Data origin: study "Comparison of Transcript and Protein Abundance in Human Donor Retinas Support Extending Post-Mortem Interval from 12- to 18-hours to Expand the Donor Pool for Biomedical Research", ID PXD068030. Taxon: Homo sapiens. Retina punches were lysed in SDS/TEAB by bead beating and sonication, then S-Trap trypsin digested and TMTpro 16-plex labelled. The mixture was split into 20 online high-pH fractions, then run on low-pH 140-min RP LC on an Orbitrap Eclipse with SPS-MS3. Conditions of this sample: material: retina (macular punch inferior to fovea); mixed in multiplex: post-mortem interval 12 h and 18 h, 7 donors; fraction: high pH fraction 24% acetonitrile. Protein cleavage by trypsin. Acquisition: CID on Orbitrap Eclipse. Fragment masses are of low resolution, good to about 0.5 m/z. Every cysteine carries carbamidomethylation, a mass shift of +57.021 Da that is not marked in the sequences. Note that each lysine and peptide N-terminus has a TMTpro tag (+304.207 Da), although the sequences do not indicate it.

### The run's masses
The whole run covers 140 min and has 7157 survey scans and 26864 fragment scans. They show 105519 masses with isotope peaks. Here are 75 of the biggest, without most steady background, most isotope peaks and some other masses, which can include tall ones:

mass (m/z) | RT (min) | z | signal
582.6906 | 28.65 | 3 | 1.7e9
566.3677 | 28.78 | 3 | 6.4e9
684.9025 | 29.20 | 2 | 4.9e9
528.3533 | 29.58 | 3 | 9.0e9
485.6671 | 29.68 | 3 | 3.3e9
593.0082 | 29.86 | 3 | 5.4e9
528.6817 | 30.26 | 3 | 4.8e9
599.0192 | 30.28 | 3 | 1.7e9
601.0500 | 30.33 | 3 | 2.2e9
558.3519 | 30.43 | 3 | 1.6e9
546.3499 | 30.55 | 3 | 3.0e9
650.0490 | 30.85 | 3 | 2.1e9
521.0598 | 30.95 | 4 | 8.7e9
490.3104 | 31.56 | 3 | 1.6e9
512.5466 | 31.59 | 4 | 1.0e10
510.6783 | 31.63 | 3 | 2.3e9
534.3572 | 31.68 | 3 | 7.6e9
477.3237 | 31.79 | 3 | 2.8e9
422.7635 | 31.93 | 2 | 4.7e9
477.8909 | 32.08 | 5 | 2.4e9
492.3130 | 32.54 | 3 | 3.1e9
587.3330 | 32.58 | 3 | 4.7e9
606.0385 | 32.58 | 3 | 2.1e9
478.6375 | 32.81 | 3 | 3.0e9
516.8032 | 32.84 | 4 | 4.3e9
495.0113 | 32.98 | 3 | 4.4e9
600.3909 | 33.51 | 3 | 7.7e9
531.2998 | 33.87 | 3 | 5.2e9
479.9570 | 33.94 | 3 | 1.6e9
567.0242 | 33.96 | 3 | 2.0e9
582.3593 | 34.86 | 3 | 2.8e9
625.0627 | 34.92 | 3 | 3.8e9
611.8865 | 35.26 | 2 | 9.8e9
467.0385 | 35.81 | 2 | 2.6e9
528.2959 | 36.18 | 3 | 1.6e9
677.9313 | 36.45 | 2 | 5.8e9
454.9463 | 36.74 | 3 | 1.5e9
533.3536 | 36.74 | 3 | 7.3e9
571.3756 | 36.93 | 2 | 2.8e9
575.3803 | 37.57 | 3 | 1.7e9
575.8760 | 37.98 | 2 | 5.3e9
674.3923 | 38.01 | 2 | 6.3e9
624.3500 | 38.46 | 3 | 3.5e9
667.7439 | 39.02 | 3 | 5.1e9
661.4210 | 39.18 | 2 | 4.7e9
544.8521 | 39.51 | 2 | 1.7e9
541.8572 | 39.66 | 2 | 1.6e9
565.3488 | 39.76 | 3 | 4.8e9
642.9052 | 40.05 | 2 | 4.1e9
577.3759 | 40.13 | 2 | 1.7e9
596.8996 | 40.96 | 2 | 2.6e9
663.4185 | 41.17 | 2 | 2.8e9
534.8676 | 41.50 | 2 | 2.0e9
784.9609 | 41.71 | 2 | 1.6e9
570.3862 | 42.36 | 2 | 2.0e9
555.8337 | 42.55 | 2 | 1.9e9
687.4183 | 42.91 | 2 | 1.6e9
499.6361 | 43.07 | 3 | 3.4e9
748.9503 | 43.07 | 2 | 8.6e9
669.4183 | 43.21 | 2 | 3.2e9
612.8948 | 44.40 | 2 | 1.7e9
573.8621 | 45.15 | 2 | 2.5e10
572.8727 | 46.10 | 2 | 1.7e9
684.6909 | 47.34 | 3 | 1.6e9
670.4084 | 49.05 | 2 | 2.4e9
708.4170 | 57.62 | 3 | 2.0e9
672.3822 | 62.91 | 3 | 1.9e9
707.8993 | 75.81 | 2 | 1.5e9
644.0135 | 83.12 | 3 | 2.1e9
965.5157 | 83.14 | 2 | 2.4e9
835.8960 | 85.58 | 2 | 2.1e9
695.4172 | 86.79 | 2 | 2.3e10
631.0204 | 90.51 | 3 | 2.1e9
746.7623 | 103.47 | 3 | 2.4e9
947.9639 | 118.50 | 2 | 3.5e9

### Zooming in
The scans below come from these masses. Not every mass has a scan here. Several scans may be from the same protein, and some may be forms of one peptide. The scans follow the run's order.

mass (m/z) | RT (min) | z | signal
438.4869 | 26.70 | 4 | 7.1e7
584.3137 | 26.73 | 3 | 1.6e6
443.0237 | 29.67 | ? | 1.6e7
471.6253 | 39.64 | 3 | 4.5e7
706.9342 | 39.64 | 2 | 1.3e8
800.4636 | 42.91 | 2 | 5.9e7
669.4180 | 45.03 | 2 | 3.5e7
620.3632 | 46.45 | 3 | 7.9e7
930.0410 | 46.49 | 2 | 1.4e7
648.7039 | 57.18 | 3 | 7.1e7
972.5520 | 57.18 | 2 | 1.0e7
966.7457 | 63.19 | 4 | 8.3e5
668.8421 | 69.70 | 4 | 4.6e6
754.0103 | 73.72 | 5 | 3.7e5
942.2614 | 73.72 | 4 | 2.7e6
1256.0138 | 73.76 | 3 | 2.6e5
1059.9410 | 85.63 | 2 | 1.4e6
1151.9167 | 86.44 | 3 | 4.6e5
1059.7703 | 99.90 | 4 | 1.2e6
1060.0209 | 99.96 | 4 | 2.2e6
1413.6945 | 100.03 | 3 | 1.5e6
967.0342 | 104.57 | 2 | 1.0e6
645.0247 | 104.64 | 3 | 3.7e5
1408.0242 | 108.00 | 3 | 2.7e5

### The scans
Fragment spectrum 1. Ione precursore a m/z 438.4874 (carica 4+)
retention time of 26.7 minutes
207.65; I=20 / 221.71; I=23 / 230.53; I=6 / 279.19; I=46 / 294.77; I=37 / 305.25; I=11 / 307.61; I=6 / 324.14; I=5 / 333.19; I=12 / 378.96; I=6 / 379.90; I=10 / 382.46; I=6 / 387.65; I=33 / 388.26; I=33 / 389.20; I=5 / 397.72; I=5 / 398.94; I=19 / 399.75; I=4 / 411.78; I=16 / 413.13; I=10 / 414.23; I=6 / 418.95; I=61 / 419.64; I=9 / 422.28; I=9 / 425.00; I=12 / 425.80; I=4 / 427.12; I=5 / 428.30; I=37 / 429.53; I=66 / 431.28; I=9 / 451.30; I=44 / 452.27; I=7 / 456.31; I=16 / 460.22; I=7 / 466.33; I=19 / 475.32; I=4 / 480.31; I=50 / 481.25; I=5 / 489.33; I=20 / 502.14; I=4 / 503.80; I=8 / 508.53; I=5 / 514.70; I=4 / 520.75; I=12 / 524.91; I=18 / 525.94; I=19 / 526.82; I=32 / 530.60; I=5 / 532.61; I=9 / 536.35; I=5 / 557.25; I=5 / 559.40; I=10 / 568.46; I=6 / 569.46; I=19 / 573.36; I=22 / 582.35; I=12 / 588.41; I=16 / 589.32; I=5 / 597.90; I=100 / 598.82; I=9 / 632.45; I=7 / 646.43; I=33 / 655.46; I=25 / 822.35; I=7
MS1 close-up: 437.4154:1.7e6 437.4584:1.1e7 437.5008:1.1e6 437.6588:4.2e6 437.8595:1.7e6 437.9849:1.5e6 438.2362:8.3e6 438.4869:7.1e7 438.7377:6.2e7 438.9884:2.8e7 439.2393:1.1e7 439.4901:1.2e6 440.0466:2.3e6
First choice: HN[Deamidated]GPEHWHK
ID confidence: 0.99
From: Carbonic anhydrase 2 (CA2, P00918)
Peak identities: b1++ 221.71, b2++ 279.19, y2++ 294.77, y3++ 387.65, b5-H2O++ 411.78, y1 451.30, y1 isotope 452.27, y4++ 456.31, b6-H2O++ 480.31, b6++ 489.33, y5++ 520.75, b2 557.25, y6++ 569.46, b7-H2O++ 573.36, b7++ 582.35, y2 588.41, y2 isotope 589.32, y7++ 597.90, y8++ 655.46

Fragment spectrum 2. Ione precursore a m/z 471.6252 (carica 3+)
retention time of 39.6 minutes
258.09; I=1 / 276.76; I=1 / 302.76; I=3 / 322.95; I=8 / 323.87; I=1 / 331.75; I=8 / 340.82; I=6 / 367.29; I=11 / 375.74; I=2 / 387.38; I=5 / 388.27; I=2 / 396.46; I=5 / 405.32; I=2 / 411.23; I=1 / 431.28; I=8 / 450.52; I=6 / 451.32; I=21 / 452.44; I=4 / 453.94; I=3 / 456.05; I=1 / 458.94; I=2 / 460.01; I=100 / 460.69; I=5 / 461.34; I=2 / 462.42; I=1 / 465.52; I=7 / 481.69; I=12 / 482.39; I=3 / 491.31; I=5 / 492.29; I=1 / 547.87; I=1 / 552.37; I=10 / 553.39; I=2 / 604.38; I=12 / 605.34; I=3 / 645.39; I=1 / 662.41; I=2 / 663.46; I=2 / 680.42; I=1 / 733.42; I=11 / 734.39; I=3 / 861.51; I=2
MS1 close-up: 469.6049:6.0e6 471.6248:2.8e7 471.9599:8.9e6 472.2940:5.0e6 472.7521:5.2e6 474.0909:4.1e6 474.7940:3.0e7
First choice: SVLEQTK
ID confidence: 0.99
From: Heat shock 70 kDa protein 4 (HSPA4, P34932)
Peak identities: y3++ 340.82, b4++ 367.29, b5++ 431.28, y1 451.32, y1 isotope 452.44, b6++ 481.69, b2 491.31, b2 isotope 492.29, y2 552.37, y2 isotope 553.39, b3 604.38, b3 isotope 605.34, y3-H2O 662.41, b4 733.42, b4 isotope 734.39, b5 861.51

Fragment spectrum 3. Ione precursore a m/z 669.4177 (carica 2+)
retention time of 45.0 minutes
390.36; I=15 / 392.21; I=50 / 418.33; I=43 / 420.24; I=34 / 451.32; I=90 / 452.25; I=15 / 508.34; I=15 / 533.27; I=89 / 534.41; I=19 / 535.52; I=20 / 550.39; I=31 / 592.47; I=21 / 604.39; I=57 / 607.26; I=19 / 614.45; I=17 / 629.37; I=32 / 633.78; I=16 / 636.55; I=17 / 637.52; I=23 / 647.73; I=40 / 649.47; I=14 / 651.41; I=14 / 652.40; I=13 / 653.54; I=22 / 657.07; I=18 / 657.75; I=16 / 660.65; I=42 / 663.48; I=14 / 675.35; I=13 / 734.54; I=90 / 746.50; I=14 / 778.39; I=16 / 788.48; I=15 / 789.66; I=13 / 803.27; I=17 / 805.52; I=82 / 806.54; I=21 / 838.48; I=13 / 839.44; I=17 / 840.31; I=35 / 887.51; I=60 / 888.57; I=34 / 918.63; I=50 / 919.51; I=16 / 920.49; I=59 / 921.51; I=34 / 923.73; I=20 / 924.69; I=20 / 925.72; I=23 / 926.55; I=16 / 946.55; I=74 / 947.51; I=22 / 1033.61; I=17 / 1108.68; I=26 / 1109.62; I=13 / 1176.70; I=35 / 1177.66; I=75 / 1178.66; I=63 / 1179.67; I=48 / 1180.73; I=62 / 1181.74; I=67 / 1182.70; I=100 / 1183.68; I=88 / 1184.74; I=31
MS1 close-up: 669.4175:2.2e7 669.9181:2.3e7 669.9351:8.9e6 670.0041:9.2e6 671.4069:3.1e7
First choice: IDAPSVK
ID confidence: 0.99
From: Xaa-Pro aminopeptidase 1 (XPNPEP1, Q9NQW7)
Peak identities: a1 390.36, b1 418.33, y1 451.32, y1 isotope 452.25, b2 533.27, b2 isotope 534.41, y2 550.39, b3 604.39, y3 637.52, precursor-H2O++ 660.65, y4 734.54, b5 788.48, y5 805.52, y5 isotope 806.54, b6 887.51, b6 isotope 888.57, y6 920.49, y6 isotope 921.51

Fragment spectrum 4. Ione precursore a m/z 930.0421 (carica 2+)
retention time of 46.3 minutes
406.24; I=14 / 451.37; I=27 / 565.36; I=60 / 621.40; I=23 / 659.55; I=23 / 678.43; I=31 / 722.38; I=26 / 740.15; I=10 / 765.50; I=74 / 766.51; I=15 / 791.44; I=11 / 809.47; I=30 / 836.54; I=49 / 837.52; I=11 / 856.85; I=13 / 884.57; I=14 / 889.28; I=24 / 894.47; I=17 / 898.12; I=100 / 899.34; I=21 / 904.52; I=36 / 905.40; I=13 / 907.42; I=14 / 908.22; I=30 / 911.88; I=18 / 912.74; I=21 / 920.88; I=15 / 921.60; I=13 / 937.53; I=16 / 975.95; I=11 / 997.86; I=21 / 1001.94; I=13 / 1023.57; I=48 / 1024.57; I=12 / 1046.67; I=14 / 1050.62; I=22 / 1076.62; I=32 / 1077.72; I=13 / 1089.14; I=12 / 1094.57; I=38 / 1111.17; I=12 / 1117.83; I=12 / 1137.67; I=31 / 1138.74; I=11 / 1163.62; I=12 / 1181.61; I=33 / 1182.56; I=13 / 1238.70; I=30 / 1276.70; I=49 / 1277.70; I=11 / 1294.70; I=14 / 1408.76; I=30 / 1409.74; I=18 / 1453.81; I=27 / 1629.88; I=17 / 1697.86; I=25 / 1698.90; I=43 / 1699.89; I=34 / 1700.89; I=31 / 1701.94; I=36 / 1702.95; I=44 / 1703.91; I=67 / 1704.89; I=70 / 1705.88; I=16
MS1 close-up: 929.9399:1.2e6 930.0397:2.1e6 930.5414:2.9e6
First choice: TSQTSLTASINK
ID confidence: 0.99
From: Soluble lamin-associated protein of 75 kDa (FAM169A, Q9Y6X4)
Peak identities: b1 406.24, y1 451.37, y2 565.36, b3 621.40, y3 678.43, b4 722.38, y4 765.50, y4 isotope 766.51, b5-H2O 791.44, b5 809.47, y5 836.54, y5 isotope 837.52, a6 894.47, b6-H2O 904.52, b6-H2O isotope 905.40, precursor-H2O++ 920.88, y6 937.53, b7 1023.57, b7 isotope 1024.57, y7 1050.62, b8-H2O 1076.62, b8-H2O isotope 1077.72, b8 1094.57, y8 1137.67, y8 isotope 1138.74, b9-H2O 1163.62, b9 1181.61, b9 isotope 1182.56, y9 1238.70, b10-H2O 1276.70, b10 1294.70, b11 1408.76, b11 isotope 1409.74, y11 1453.81

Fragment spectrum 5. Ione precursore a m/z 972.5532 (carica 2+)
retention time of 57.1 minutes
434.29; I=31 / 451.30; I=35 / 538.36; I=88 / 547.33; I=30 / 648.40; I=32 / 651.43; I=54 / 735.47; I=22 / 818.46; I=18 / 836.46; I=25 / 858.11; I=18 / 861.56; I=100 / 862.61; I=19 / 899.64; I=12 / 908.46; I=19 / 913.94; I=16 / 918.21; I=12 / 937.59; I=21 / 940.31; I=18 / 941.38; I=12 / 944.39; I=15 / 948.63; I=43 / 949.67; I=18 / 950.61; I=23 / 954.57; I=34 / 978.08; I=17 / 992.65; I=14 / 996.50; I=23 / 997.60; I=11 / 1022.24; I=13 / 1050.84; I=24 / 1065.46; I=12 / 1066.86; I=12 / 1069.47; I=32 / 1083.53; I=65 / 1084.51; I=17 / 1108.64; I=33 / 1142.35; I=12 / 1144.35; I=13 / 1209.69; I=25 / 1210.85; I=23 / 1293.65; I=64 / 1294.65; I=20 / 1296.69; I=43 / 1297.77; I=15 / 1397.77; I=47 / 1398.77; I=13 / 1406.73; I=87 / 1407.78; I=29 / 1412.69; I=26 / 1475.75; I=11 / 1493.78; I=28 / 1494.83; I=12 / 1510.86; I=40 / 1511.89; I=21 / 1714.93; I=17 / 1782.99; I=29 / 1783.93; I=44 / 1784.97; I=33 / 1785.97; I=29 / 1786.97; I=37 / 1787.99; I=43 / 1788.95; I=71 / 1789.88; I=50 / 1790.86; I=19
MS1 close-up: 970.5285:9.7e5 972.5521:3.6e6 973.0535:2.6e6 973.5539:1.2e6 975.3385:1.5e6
First choice: ELTSTCSPIISK
ID confidence: 0.99
From: Heat shock 70 kDa protein 4 (HSPA4, P34932)
Peak identities: b1 434.29, y1 451.30, y2 538.36, b2 547.33, b3 648.40, y3 651.43, b4 735.47, b5-H2O 818.46, b5 836.46, y5 861.56, y5 isotope 862.61, y6 948.63, y6 isotope 949.67, b6 996.50, b6 isotope 997.60, b7-H2O 1065.46, b7 1083.53, b7 isotope 1084.51, y7 1108.64, y8 1209.69, y8 isotope 1210.85, b9 1293.65, b9 isotope 1294.65, y9 1296.69, y9 isotope 1297.77, y10 1397.77, y10 isotope 1398.77, b10 1406.73, b10 isotope 1407.78, b11-H2O 1475.75, b11 1493.78, b11 isotope 1494.83, y11 1510.86, y11 isotope 1511.89

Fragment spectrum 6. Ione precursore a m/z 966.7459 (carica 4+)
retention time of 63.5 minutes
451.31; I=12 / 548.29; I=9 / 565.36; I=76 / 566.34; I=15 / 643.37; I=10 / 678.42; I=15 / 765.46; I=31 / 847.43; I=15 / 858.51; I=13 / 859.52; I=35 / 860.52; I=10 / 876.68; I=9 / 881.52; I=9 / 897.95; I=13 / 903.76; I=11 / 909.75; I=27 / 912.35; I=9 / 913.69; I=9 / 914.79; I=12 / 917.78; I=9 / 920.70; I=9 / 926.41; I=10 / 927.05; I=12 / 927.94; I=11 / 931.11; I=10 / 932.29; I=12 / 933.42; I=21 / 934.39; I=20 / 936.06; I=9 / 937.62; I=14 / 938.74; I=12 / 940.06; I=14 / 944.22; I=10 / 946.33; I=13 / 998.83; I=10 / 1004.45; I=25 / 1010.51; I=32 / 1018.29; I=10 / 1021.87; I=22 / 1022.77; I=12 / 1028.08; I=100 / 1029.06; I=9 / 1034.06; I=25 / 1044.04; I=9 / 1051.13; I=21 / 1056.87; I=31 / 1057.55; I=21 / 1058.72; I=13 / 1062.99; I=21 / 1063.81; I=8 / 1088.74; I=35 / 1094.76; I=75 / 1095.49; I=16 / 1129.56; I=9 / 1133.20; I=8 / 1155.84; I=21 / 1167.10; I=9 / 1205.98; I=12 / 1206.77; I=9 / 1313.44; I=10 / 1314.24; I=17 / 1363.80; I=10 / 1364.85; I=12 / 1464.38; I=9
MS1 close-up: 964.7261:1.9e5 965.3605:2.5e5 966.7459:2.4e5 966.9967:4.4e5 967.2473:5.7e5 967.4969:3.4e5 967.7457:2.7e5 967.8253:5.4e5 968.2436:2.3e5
Compared with scan 4, this peptide measures about 2004.88 Da heavier. Shared peaks include scan 4's y1, y2, y3, y4 and y6.
First choice: FQDSEFSSSQGEDEKTSQTSLTASINK
ID confidence: 0.99
From: Soluble lamin-associated protein of 75 kDa (FAM169A, Q9Y6X4)
Peak identities: y1 451.31, y2-NH3 548.29, y2 565.36, y2 isotope 566.34, y3 678.42, y4 765.46, y6 937.62, y24+++ 1057.55, b15++ 1155.84, b21++ 1464.38

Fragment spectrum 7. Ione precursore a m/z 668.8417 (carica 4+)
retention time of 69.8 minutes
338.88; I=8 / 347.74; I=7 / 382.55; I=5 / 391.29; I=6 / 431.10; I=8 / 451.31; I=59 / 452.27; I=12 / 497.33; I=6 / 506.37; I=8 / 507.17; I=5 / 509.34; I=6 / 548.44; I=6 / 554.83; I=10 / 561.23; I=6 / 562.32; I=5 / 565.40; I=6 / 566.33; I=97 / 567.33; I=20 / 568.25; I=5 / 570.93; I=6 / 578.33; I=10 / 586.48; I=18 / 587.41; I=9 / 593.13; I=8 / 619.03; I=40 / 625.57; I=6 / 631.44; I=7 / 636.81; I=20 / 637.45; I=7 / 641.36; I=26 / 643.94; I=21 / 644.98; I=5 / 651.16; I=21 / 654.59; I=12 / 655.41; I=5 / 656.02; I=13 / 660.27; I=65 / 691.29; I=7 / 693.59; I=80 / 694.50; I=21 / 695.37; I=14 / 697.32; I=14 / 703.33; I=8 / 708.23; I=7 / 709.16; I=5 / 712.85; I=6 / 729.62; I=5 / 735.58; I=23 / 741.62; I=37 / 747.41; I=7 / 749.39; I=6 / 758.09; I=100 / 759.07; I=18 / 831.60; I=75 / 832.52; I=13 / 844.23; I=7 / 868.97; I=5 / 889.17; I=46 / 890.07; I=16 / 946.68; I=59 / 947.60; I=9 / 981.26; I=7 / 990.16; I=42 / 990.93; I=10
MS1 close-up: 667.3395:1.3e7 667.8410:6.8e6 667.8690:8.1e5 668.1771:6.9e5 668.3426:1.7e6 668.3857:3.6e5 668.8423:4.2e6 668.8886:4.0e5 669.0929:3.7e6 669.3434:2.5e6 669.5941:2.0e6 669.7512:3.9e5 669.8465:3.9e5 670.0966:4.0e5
First choice: ILNN[Deamidated]GHAFNVEFDDSQDK
ID confidence: 0.55
Alternatives: ILNNGHAFN[Deamidated]VEFDDSQDK [0.30]; ILN[Deamidated]NGHAFNVEFDDSQDK [0.10]
The site of the modification is ambiguous.
From: Carbonic anhydrase 2 (CA2, P00918)
Peak identities (top candidate): y1 451.31, y1 isotope 452.27, y2 566.33, y2 isotope 567.33, b9++ 643.94, b10++ 693.59, b11++ 758.09, b12++ 831.60, b13++ 889.17, b14++ 946.68, b15++ 990.16

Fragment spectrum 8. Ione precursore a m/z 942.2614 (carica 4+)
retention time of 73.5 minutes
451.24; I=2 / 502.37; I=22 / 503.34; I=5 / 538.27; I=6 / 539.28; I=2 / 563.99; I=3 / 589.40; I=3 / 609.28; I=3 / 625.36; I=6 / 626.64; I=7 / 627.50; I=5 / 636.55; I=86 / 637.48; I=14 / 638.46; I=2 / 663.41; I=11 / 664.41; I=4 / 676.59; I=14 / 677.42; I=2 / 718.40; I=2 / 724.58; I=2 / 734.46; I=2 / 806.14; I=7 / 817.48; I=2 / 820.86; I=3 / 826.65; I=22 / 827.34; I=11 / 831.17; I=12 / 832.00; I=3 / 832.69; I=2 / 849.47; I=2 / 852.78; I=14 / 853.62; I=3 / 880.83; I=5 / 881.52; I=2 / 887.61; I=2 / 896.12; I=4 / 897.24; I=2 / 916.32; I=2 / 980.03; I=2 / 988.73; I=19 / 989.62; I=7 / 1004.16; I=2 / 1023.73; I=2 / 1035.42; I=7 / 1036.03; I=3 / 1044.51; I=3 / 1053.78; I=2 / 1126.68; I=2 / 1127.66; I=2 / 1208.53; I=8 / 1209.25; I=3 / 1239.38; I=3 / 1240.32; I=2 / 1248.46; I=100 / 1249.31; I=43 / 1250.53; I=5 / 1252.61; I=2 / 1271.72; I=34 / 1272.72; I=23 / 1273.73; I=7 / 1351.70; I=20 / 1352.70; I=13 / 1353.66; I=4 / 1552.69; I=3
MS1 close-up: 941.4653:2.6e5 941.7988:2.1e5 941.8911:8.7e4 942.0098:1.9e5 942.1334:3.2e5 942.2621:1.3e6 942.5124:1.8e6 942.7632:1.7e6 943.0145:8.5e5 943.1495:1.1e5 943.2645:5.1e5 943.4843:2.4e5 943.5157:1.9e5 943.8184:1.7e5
First choice: NSSEDSTNLVPLVVESSKPPEVDAPDK
ID confidence: 0.99
From: Soluble lamin-associated protein of 75 kDa (FAM169A, Q9Y6X4)
Peak identities: y1 451.24, y9++ 636.55, y3 663.41, y3 isotope 664.41, b10++ 676.59, y4 734.46, b13++ 831.17, y5 849.47, y10++ 852.78, y11++ 896.12, b16++ 988.73, y14++ 1053.78, y17++ 1208.53, b18-H2O++ 1239.38, b18++ 1248.46, b9 1252.61, y9 1271.72, y9 isotope 1272.72, b10 1351.70, b10 isotope 1352.70, b24++ 1552.69

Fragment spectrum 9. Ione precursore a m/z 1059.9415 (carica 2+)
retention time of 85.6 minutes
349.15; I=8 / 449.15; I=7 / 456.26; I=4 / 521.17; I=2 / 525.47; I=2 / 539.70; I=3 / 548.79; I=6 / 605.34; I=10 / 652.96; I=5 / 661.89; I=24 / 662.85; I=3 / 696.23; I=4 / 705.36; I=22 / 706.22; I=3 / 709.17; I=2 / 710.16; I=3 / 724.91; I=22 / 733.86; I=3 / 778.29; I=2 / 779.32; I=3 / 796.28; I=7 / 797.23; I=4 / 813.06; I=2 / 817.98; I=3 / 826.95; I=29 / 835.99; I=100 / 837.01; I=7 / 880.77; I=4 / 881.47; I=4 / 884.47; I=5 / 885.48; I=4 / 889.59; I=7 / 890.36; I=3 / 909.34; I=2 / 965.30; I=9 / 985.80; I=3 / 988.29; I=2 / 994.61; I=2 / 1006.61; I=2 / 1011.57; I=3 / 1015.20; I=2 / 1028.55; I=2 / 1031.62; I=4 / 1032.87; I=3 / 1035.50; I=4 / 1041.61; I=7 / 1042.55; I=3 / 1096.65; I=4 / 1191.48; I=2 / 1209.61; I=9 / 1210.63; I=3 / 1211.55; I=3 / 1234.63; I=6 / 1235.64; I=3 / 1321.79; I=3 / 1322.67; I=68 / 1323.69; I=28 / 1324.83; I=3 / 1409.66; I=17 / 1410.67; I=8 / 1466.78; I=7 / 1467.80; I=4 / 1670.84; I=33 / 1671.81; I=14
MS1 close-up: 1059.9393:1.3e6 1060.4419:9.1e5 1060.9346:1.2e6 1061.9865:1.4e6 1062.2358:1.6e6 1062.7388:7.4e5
First choice: no peptide assigned

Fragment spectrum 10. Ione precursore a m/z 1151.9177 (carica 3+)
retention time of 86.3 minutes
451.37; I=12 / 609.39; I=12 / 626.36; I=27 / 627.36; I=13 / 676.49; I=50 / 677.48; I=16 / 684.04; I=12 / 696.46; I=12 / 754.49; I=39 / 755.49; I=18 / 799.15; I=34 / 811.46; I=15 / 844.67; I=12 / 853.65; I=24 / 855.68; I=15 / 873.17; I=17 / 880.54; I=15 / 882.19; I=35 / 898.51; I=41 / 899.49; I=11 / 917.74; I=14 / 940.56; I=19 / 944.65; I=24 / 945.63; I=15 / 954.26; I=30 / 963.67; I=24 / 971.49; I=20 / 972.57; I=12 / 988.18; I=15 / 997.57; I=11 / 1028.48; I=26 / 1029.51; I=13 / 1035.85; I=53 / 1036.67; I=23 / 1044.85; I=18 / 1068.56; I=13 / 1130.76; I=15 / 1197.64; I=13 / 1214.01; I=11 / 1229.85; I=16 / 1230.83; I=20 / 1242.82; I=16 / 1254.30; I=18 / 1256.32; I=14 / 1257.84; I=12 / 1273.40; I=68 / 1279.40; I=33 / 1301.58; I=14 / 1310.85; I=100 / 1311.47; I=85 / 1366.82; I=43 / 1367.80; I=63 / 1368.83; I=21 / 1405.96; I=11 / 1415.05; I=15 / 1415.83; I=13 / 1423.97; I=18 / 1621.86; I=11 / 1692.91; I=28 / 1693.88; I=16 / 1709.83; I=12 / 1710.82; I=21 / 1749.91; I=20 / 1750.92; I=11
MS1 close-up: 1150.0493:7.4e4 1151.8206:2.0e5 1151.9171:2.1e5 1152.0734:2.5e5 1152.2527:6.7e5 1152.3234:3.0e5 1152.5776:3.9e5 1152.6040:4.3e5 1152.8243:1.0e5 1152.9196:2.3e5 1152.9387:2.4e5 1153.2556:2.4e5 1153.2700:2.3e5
First choice: M[Oxidation]DQFEGPPPNYINTYPTDLSVGAGPAILR
ID confidence: 0.90
From: DmX-like protein 2 (DMXL2, Q8TDJ6)
Peak identities: y6-NH3 609.39, y6 626.36, y6 isotope 627.36, y14++ 684.04, y8 754.49, y8 isotope 755.49, b11++ 799.15, y9 853.65, y17++ 873.17, y10 940.56, b14-H2O++ 954.26, b5 971.49, b5 isotope 972.57, b6 1028.48, b6 isotope 1029.51, b15-H2O++ 1035.85, b15++ 1044.85, y23++ 1214.01, b19++ 1257.84, b9-H2O or b20++ 1301.58, y14 1366.82, b23++ 1415.05, b12-NH3 1692.91, b12-NH3 isotope 1693.88, b12 1709.83

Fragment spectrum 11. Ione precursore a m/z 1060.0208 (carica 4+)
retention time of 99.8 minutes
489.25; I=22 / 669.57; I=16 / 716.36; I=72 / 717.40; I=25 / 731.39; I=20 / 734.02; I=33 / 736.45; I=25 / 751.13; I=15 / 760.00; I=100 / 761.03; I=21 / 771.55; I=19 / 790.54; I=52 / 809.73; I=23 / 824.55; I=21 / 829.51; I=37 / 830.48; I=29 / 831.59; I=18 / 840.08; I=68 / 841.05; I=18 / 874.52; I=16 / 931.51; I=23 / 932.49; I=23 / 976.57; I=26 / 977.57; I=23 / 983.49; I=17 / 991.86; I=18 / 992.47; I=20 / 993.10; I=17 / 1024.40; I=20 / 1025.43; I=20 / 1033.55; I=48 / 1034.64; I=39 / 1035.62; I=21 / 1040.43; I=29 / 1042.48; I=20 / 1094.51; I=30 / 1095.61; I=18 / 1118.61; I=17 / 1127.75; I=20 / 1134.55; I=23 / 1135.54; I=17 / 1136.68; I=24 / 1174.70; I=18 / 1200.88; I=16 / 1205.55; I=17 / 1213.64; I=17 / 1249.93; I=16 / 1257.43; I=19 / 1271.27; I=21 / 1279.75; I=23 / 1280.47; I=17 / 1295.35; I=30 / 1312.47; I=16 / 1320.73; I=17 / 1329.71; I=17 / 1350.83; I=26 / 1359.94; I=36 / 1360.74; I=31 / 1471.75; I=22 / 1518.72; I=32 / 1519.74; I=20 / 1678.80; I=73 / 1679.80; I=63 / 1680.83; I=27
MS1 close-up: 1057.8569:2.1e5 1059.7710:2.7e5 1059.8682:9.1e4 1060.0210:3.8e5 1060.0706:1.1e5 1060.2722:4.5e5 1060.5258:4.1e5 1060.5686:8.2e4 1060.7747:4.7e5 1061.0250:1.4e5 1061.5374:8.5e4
First choice: ESPLSLYNEELVSM[Oxidation]NVQGDYEPTDATGFININSLR isolated at M+1
ID confidence: 0.85
From: Argininosuccinate synthase (ASS1, P00966)
Peak identities: y4 489.25, y6 716.36, y6 isotope 717.40, b4 731.39, b10++ 734.02, y14++ 760.00, b11++ 790.54, y15++ 824.55, y7 829.51, b12++ 840.08, b6 931.51, y8 976.57, y18++ 992.47, y9 1033.55, y9 isotope 1034.64, b7 1094.51, b7 isotope 1095.61, b17-H2O++ 1118.61, b17++ 1127.75, y10 1134.55, y10 isotope 1135.54, y11 1205.55, b19++ 1213.64, y23++ 1279.75, b20++ 1295.35, y12 1320.73, b21-H2O++ 1350.83, b21++ 1359.94, y14 1518.72, y14 isotope 1519.74, b12 1678.80, b12 isotope 1679.80

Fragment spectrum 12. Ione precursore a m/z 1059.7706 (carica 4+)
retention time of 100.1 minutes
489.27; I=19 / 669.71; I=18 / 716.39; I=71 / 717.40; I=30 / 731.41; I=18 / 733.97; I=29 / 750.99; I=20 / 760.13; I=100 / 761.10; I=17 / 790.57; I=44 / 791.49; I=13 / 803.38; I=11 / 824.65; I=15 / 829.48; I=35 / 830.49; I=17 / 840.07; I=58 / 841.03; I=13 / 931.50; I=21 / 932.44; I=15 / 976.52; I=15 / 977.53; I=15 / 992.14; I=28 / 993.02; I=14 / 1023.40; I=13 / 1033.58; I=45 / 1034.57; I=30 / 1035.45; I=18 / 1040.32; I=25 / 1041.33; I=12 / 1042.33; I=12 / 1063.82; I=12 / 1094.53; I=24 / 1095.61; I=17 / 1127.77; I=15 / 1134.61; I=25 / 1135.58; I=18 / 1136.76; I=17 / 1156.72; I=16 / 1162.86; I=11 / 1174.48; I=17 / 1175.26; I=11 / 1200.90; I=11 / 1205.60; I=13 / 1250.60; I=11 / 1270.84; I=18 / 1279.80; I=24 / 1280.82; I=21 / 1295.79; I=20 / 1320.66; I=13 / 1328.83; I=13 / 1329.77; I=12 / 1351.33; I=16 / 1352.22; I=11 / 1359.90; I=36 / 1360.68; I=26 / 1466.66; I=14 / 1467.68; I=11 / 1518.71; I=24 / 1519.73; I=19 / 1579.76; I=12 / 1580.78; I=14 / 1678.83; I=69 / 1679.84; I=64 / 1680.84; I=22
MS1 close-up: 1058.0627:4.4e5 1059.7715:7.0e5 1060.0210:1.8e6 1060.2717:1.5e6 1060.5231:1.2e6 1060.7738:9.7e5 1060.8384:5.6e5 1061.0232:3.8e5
First choice: ESPLSLYNEELVSM[Oxidation]NVQGDYEPTDATGFININSLR
ID confidence: 0.99
From: Argininosuccinate synthase (ASS1, P00966)
Peak identities: y4 489.27, y6 716.39, y6 isotope 717.40, b4 731.41, y14++ 760.13, b11++ 790.57, y7 829.48, y7 isotope 830.49, b12++ 840.07, b6 931.50, b6 isotope 932.44, y8 976.52, y18++ 992.14, y9 1033.58, y9 isotope 1034.57, b7 1094.53, b7 isotope 1095.61, b17++ 1127.77, y10 1134.61, y10 isotope 1135.58, y21++ 1162.86, y11 1205.60, y23++ 1279.80, y12 1320.66, b21++ 1359.90, b10 1466.66, b10 isotope 1467.68, y14 1518.71, y14 isotope 1519.73, b11 1579.76, b11 isotope 1580.78, b12 1678.83, b12 isotope 1679.84

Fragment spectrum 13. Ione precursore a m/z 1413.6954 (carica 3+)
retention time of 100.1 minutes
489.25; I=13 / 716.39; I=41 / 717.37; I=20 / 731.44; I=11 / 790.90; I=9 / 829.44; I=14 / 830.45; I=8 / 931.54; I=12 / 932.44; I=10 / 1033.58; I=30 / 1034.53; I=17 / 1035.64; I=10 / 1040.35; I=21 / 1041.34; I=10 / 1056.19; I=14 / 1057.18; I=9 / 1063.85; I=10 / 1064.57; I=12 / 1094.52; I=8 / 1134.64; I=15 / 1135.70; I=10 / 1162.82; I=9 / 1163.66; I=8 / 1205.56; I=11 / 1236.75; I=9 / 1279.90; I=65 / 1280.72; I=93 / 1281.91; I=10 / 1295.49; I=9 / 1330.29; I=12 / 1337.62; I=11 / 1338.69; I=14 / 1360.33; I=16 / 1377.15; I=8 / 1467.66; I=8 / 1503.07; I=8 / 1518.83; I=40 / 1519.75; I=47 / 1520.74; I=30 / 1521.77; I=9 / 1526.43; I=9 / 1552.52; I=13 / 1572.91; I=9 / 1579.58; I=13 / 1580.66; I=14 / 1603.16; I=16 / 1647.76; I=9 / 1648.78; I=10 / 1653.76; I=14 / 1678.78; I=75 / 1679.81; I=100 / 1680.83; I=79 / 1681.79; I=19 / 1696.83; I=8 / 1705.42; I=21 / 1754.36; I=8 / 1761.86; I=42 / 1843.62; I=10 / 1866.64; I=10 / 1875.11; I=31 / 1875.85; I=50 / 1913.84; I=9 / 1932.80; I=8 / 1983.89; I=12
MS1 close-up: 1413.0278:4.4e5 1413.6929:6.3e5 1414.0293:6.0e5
First choice: ESPLSLYN[Deamidated]EELVSM[Oxidation]NVQGDYEPTDATGFININSLR isolated at M+2
ID confidence: 0.80
Alternatives: ESPLSLYNEELVSM[Oxidation]N[Deamidated]VQGDYEPTDATGFININSLR isolated at M+2 [0.05]
From: Argininosuccinate synthase (ASS1, P00966)
Peak identities (top candidate): y4 489.25, y6 716.39, y6 isotope 717.37, b4 731.44, b11++ 790.90, y7 829.44, y7 isotope 830.45, b6 931.54, y9 1033.58, y9 isotope 1034.53, y19++ 1056.19, b7 1094.52, y10 1134.64, y10 isotope 1135.70, y21++ 1162.82, y11 1205.56, y23++ 1279.90, b20++ 1295.49, b9 1338.69, b21++ 1360.33, y25-NH3++ or y25-H2O++ 1377.15, b10 1467.66, y14 1518.83, y14 isotope 1519.75, b25++ 1552.52, b11 1580.66, b26++ 1603.16, y15 1647.76, y15 isotope 1648.78, y29++ 1653.76, b12 1679.81, b12 isotope 1680.83, b31++ 1875.11, b14 1913.84

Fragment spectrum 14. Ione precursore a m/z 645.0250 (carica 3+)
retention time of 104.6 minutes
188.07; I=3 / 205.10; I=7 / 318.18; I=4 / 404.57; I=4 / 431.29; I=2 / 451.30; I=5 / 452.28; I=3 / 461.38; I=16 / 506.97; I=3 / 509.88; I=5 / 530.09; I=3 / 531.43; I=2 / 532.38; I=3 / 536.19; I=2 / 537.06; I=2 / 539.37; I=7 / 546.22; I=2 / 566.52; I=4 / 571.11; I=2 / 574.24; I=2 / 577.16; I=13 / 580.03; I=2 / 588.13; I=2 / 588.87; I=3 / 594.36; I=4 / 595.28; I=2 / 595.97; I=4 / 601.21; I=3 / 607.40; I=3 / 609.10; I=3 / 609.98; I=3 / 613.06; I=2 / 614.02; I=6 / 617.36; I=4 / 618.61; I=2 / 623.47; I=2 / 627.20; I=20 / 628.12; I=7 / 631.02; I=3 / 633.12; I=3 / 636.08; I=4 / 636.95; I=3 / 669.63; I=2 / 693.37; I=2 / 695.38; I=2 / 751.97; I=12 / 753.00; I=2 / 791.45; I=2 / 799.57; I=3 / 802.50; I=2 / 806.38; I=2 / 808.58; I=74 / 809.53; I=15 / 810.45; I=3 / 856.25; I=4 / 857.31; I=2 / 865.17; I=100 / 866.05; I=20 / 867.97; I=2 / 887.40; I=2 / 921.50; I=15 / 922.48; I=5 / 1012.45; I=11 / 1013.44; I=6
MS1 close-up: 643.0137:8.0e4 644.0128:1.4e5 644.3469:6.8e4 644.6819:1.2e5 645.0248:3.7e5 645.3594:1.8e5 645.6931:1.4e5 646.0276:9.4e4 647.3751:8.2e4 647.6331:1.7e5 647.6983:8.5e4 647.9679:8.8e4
First choice: TSTVDLPIENQLLW
ID confidence: 0.99
From: Heat shock 70 kDa protein 4 (HSPA4, P34932)
Peak identities: y1 205.10, y2 318.18, y3 431.29, b6++ 461.38, b7++ 509.88, b3 594.36, b4 693.37, b11++ 751.97, y6 802.50, b12++ 808.58, b13++ 865.17, b6 921.50, b6 isotope 922.48, y8 1012.45, y8 isotope 1013.44

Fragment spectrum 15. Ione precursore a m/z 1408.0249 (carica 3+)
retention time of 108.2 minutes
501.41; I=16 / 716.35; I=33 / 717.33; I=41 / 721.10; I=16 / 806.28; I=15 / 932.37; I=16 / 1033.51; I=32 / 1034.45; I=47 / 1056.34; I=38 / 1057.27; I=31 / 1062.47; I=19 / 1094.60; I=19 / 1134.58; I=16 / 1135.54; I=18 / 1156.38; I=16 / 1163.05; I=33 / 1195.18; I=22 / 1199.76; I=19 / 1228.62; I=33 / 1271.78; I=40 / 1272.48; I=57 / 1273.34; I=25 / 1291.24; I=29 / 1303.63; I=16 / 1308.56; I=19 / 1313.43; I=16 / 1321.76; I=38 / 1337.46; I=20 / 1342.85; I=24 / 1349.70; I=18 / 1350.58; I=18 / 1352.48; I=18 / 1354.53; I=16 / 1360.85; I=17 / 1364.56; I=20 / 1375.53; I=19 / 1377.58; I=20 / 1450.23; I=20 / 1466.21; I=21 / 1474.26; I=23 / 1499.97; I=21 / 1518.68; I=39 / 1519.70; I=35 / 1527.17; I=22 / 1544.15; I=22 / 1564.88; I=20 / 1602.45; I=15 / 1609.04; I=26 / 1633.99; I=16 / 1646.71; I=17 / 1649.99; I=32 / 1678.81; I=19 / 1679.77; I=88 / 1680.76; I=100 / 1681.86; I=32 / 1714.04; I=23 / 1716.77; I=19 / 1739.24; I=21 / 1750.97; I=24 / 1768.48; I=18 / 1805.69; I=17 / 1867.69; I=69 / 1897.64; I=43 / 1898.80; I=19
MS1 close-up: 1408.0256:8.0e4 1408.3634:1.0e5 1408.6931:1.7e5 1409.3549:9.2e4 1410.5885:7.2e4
First choice: ESPLSLYNEELVSMN[Deamidated]VQGDYEPTDATGFININSLR isolated at M+1
ID confidence: 0.40
Alternatives: ESPLSLYNEELVSMNVQGDYEPTDATGFININ[Deamidated]SLR isolated at M+1 [0.15]; ESPLSLYNEELVSMNVQ[Deamidated]GDYEPTDATGFININSLR isolated at M+1 [0.15]; ESPLSLYNEELVSMNVQGDYEPTDATGFIN[Deamidated]INSLR isolated at M+1 [0.15]
From: Argininosuccinate synthase (ASS1, P00966)
Peak identities (top candidate): y6 716.35, y9 1033.51, y19++ 1056.34, b7 1094.60, y10 1134.58, y21++ 1163.05, y22++ 1228.62, y23++ 1272.48, y12-NH3 1303.63, y24++ 1321.76, b9 1337.46, b21++ 1352.48, y14 1518.68, y14 isotope 1519.70, b25++ 1544.15, b12 1678.81

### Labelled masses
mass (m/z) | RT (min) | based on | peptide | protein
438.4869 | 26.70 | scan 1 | HN[Deamidated]GPEHWHK | CA2
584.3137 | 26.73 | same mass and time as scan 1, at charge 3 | HN[Deamidated]GPEHWHK | CA2
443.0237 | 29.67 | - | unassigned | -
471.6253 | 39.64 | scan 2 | SVLEQTK | HSPA4
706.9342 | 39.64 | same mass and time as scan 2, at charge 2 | SVLEQTK | HSPA4
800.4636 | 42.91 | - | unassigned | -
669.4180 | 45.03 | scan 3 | IDAPSVK | XPNPEP1
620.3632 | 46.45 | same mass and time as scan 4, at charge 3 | TSQTSLTASINK | FAM169A
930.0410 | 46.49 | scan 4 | TSQTSLTASINK | FAM169A
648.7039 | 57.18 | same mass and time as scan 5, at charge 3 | ELTSTCSPIISK | HSPA4
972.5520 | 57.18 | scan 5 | ELTSTCSPIISK | HSPA4
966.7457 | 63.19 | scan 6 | FQDSEFSSSQGEDEKTSQTSLTASINK | FAM169A
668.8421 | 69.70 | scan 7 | ILNN[Deamidated]GHAFNVEFDDSQDK (site uncertain) | CA2
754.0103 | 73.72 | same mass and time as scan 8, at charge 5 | NSSEDSTNLVPLVVESSKPPEVDAPDK | FAM169A
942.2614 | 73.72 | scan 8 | NSSEDSTNLVPLVVESSKPPEVDAPDK | FAM169A
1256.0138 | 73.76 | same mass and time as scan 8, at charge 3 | NSSEDSTNLVPLVVESSKPPEVDAPDK | FAM169A
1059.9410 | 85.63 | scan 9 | unassigned | -
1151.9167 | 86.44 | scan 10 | M[Oxidation]DQFEGPPPNYINTYPTDLSVGAGPAILR | DMXL2
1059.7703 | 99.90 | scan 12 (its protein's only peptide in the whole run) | ESPLSLYNEELVSM[Oxidation]NVQGDYEPTDATGFININSLR | ASS1 (rests on one peptide)
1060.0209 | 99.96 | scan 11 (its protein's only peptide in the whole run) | ESPLSLYNEELVSM[Oxidation]NVQGDYEPTDATGFININSLR isolated at M+1 | ASS1 (rests on one peptide)
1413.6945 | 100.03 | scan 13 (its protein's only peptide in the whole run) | ESPLSLYN[Deamidated]EELVSM[Oxidation]NVQGDYEPTDATGFININSLR isolated at M+2 (uncertain) | ASS1 (rests on one peptide)
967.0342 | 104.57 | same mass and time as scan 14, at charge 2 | TSTVDLPIENQLLW | HSPA4
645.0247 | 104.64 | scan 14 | TSTVDLPIENQLLW | HSPA4
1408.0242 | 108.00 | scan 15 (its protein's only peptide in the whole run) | ESPLSLYNEELVSMN[Deamidated]VQGDYEPTDATGFININSLR isolated at M+1 (uncertain) | ASS1 (rests on one peptide)

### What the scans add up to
- Scans 1 and 7: 2 peptides of Carbonic anhydrase 2 (CA2, P00918). These scans cover residues 10-18 and 59-76 of its 260 residues.
- Scans 2, 5 and 14: 3 peptides of Heat shock 70 kDa protein 4 (HSPA4, P34932). These scans cover residues 323-329, 574-587 and 774-785 of its 840 residues.
- Scans 4, 6 and 8: 3 peptides of Soluble lamin-associated protein of 75 kDa (FAM169A, Q9Y6X4). These scans cover residues 342-368 and 462-488 of its 670 residues.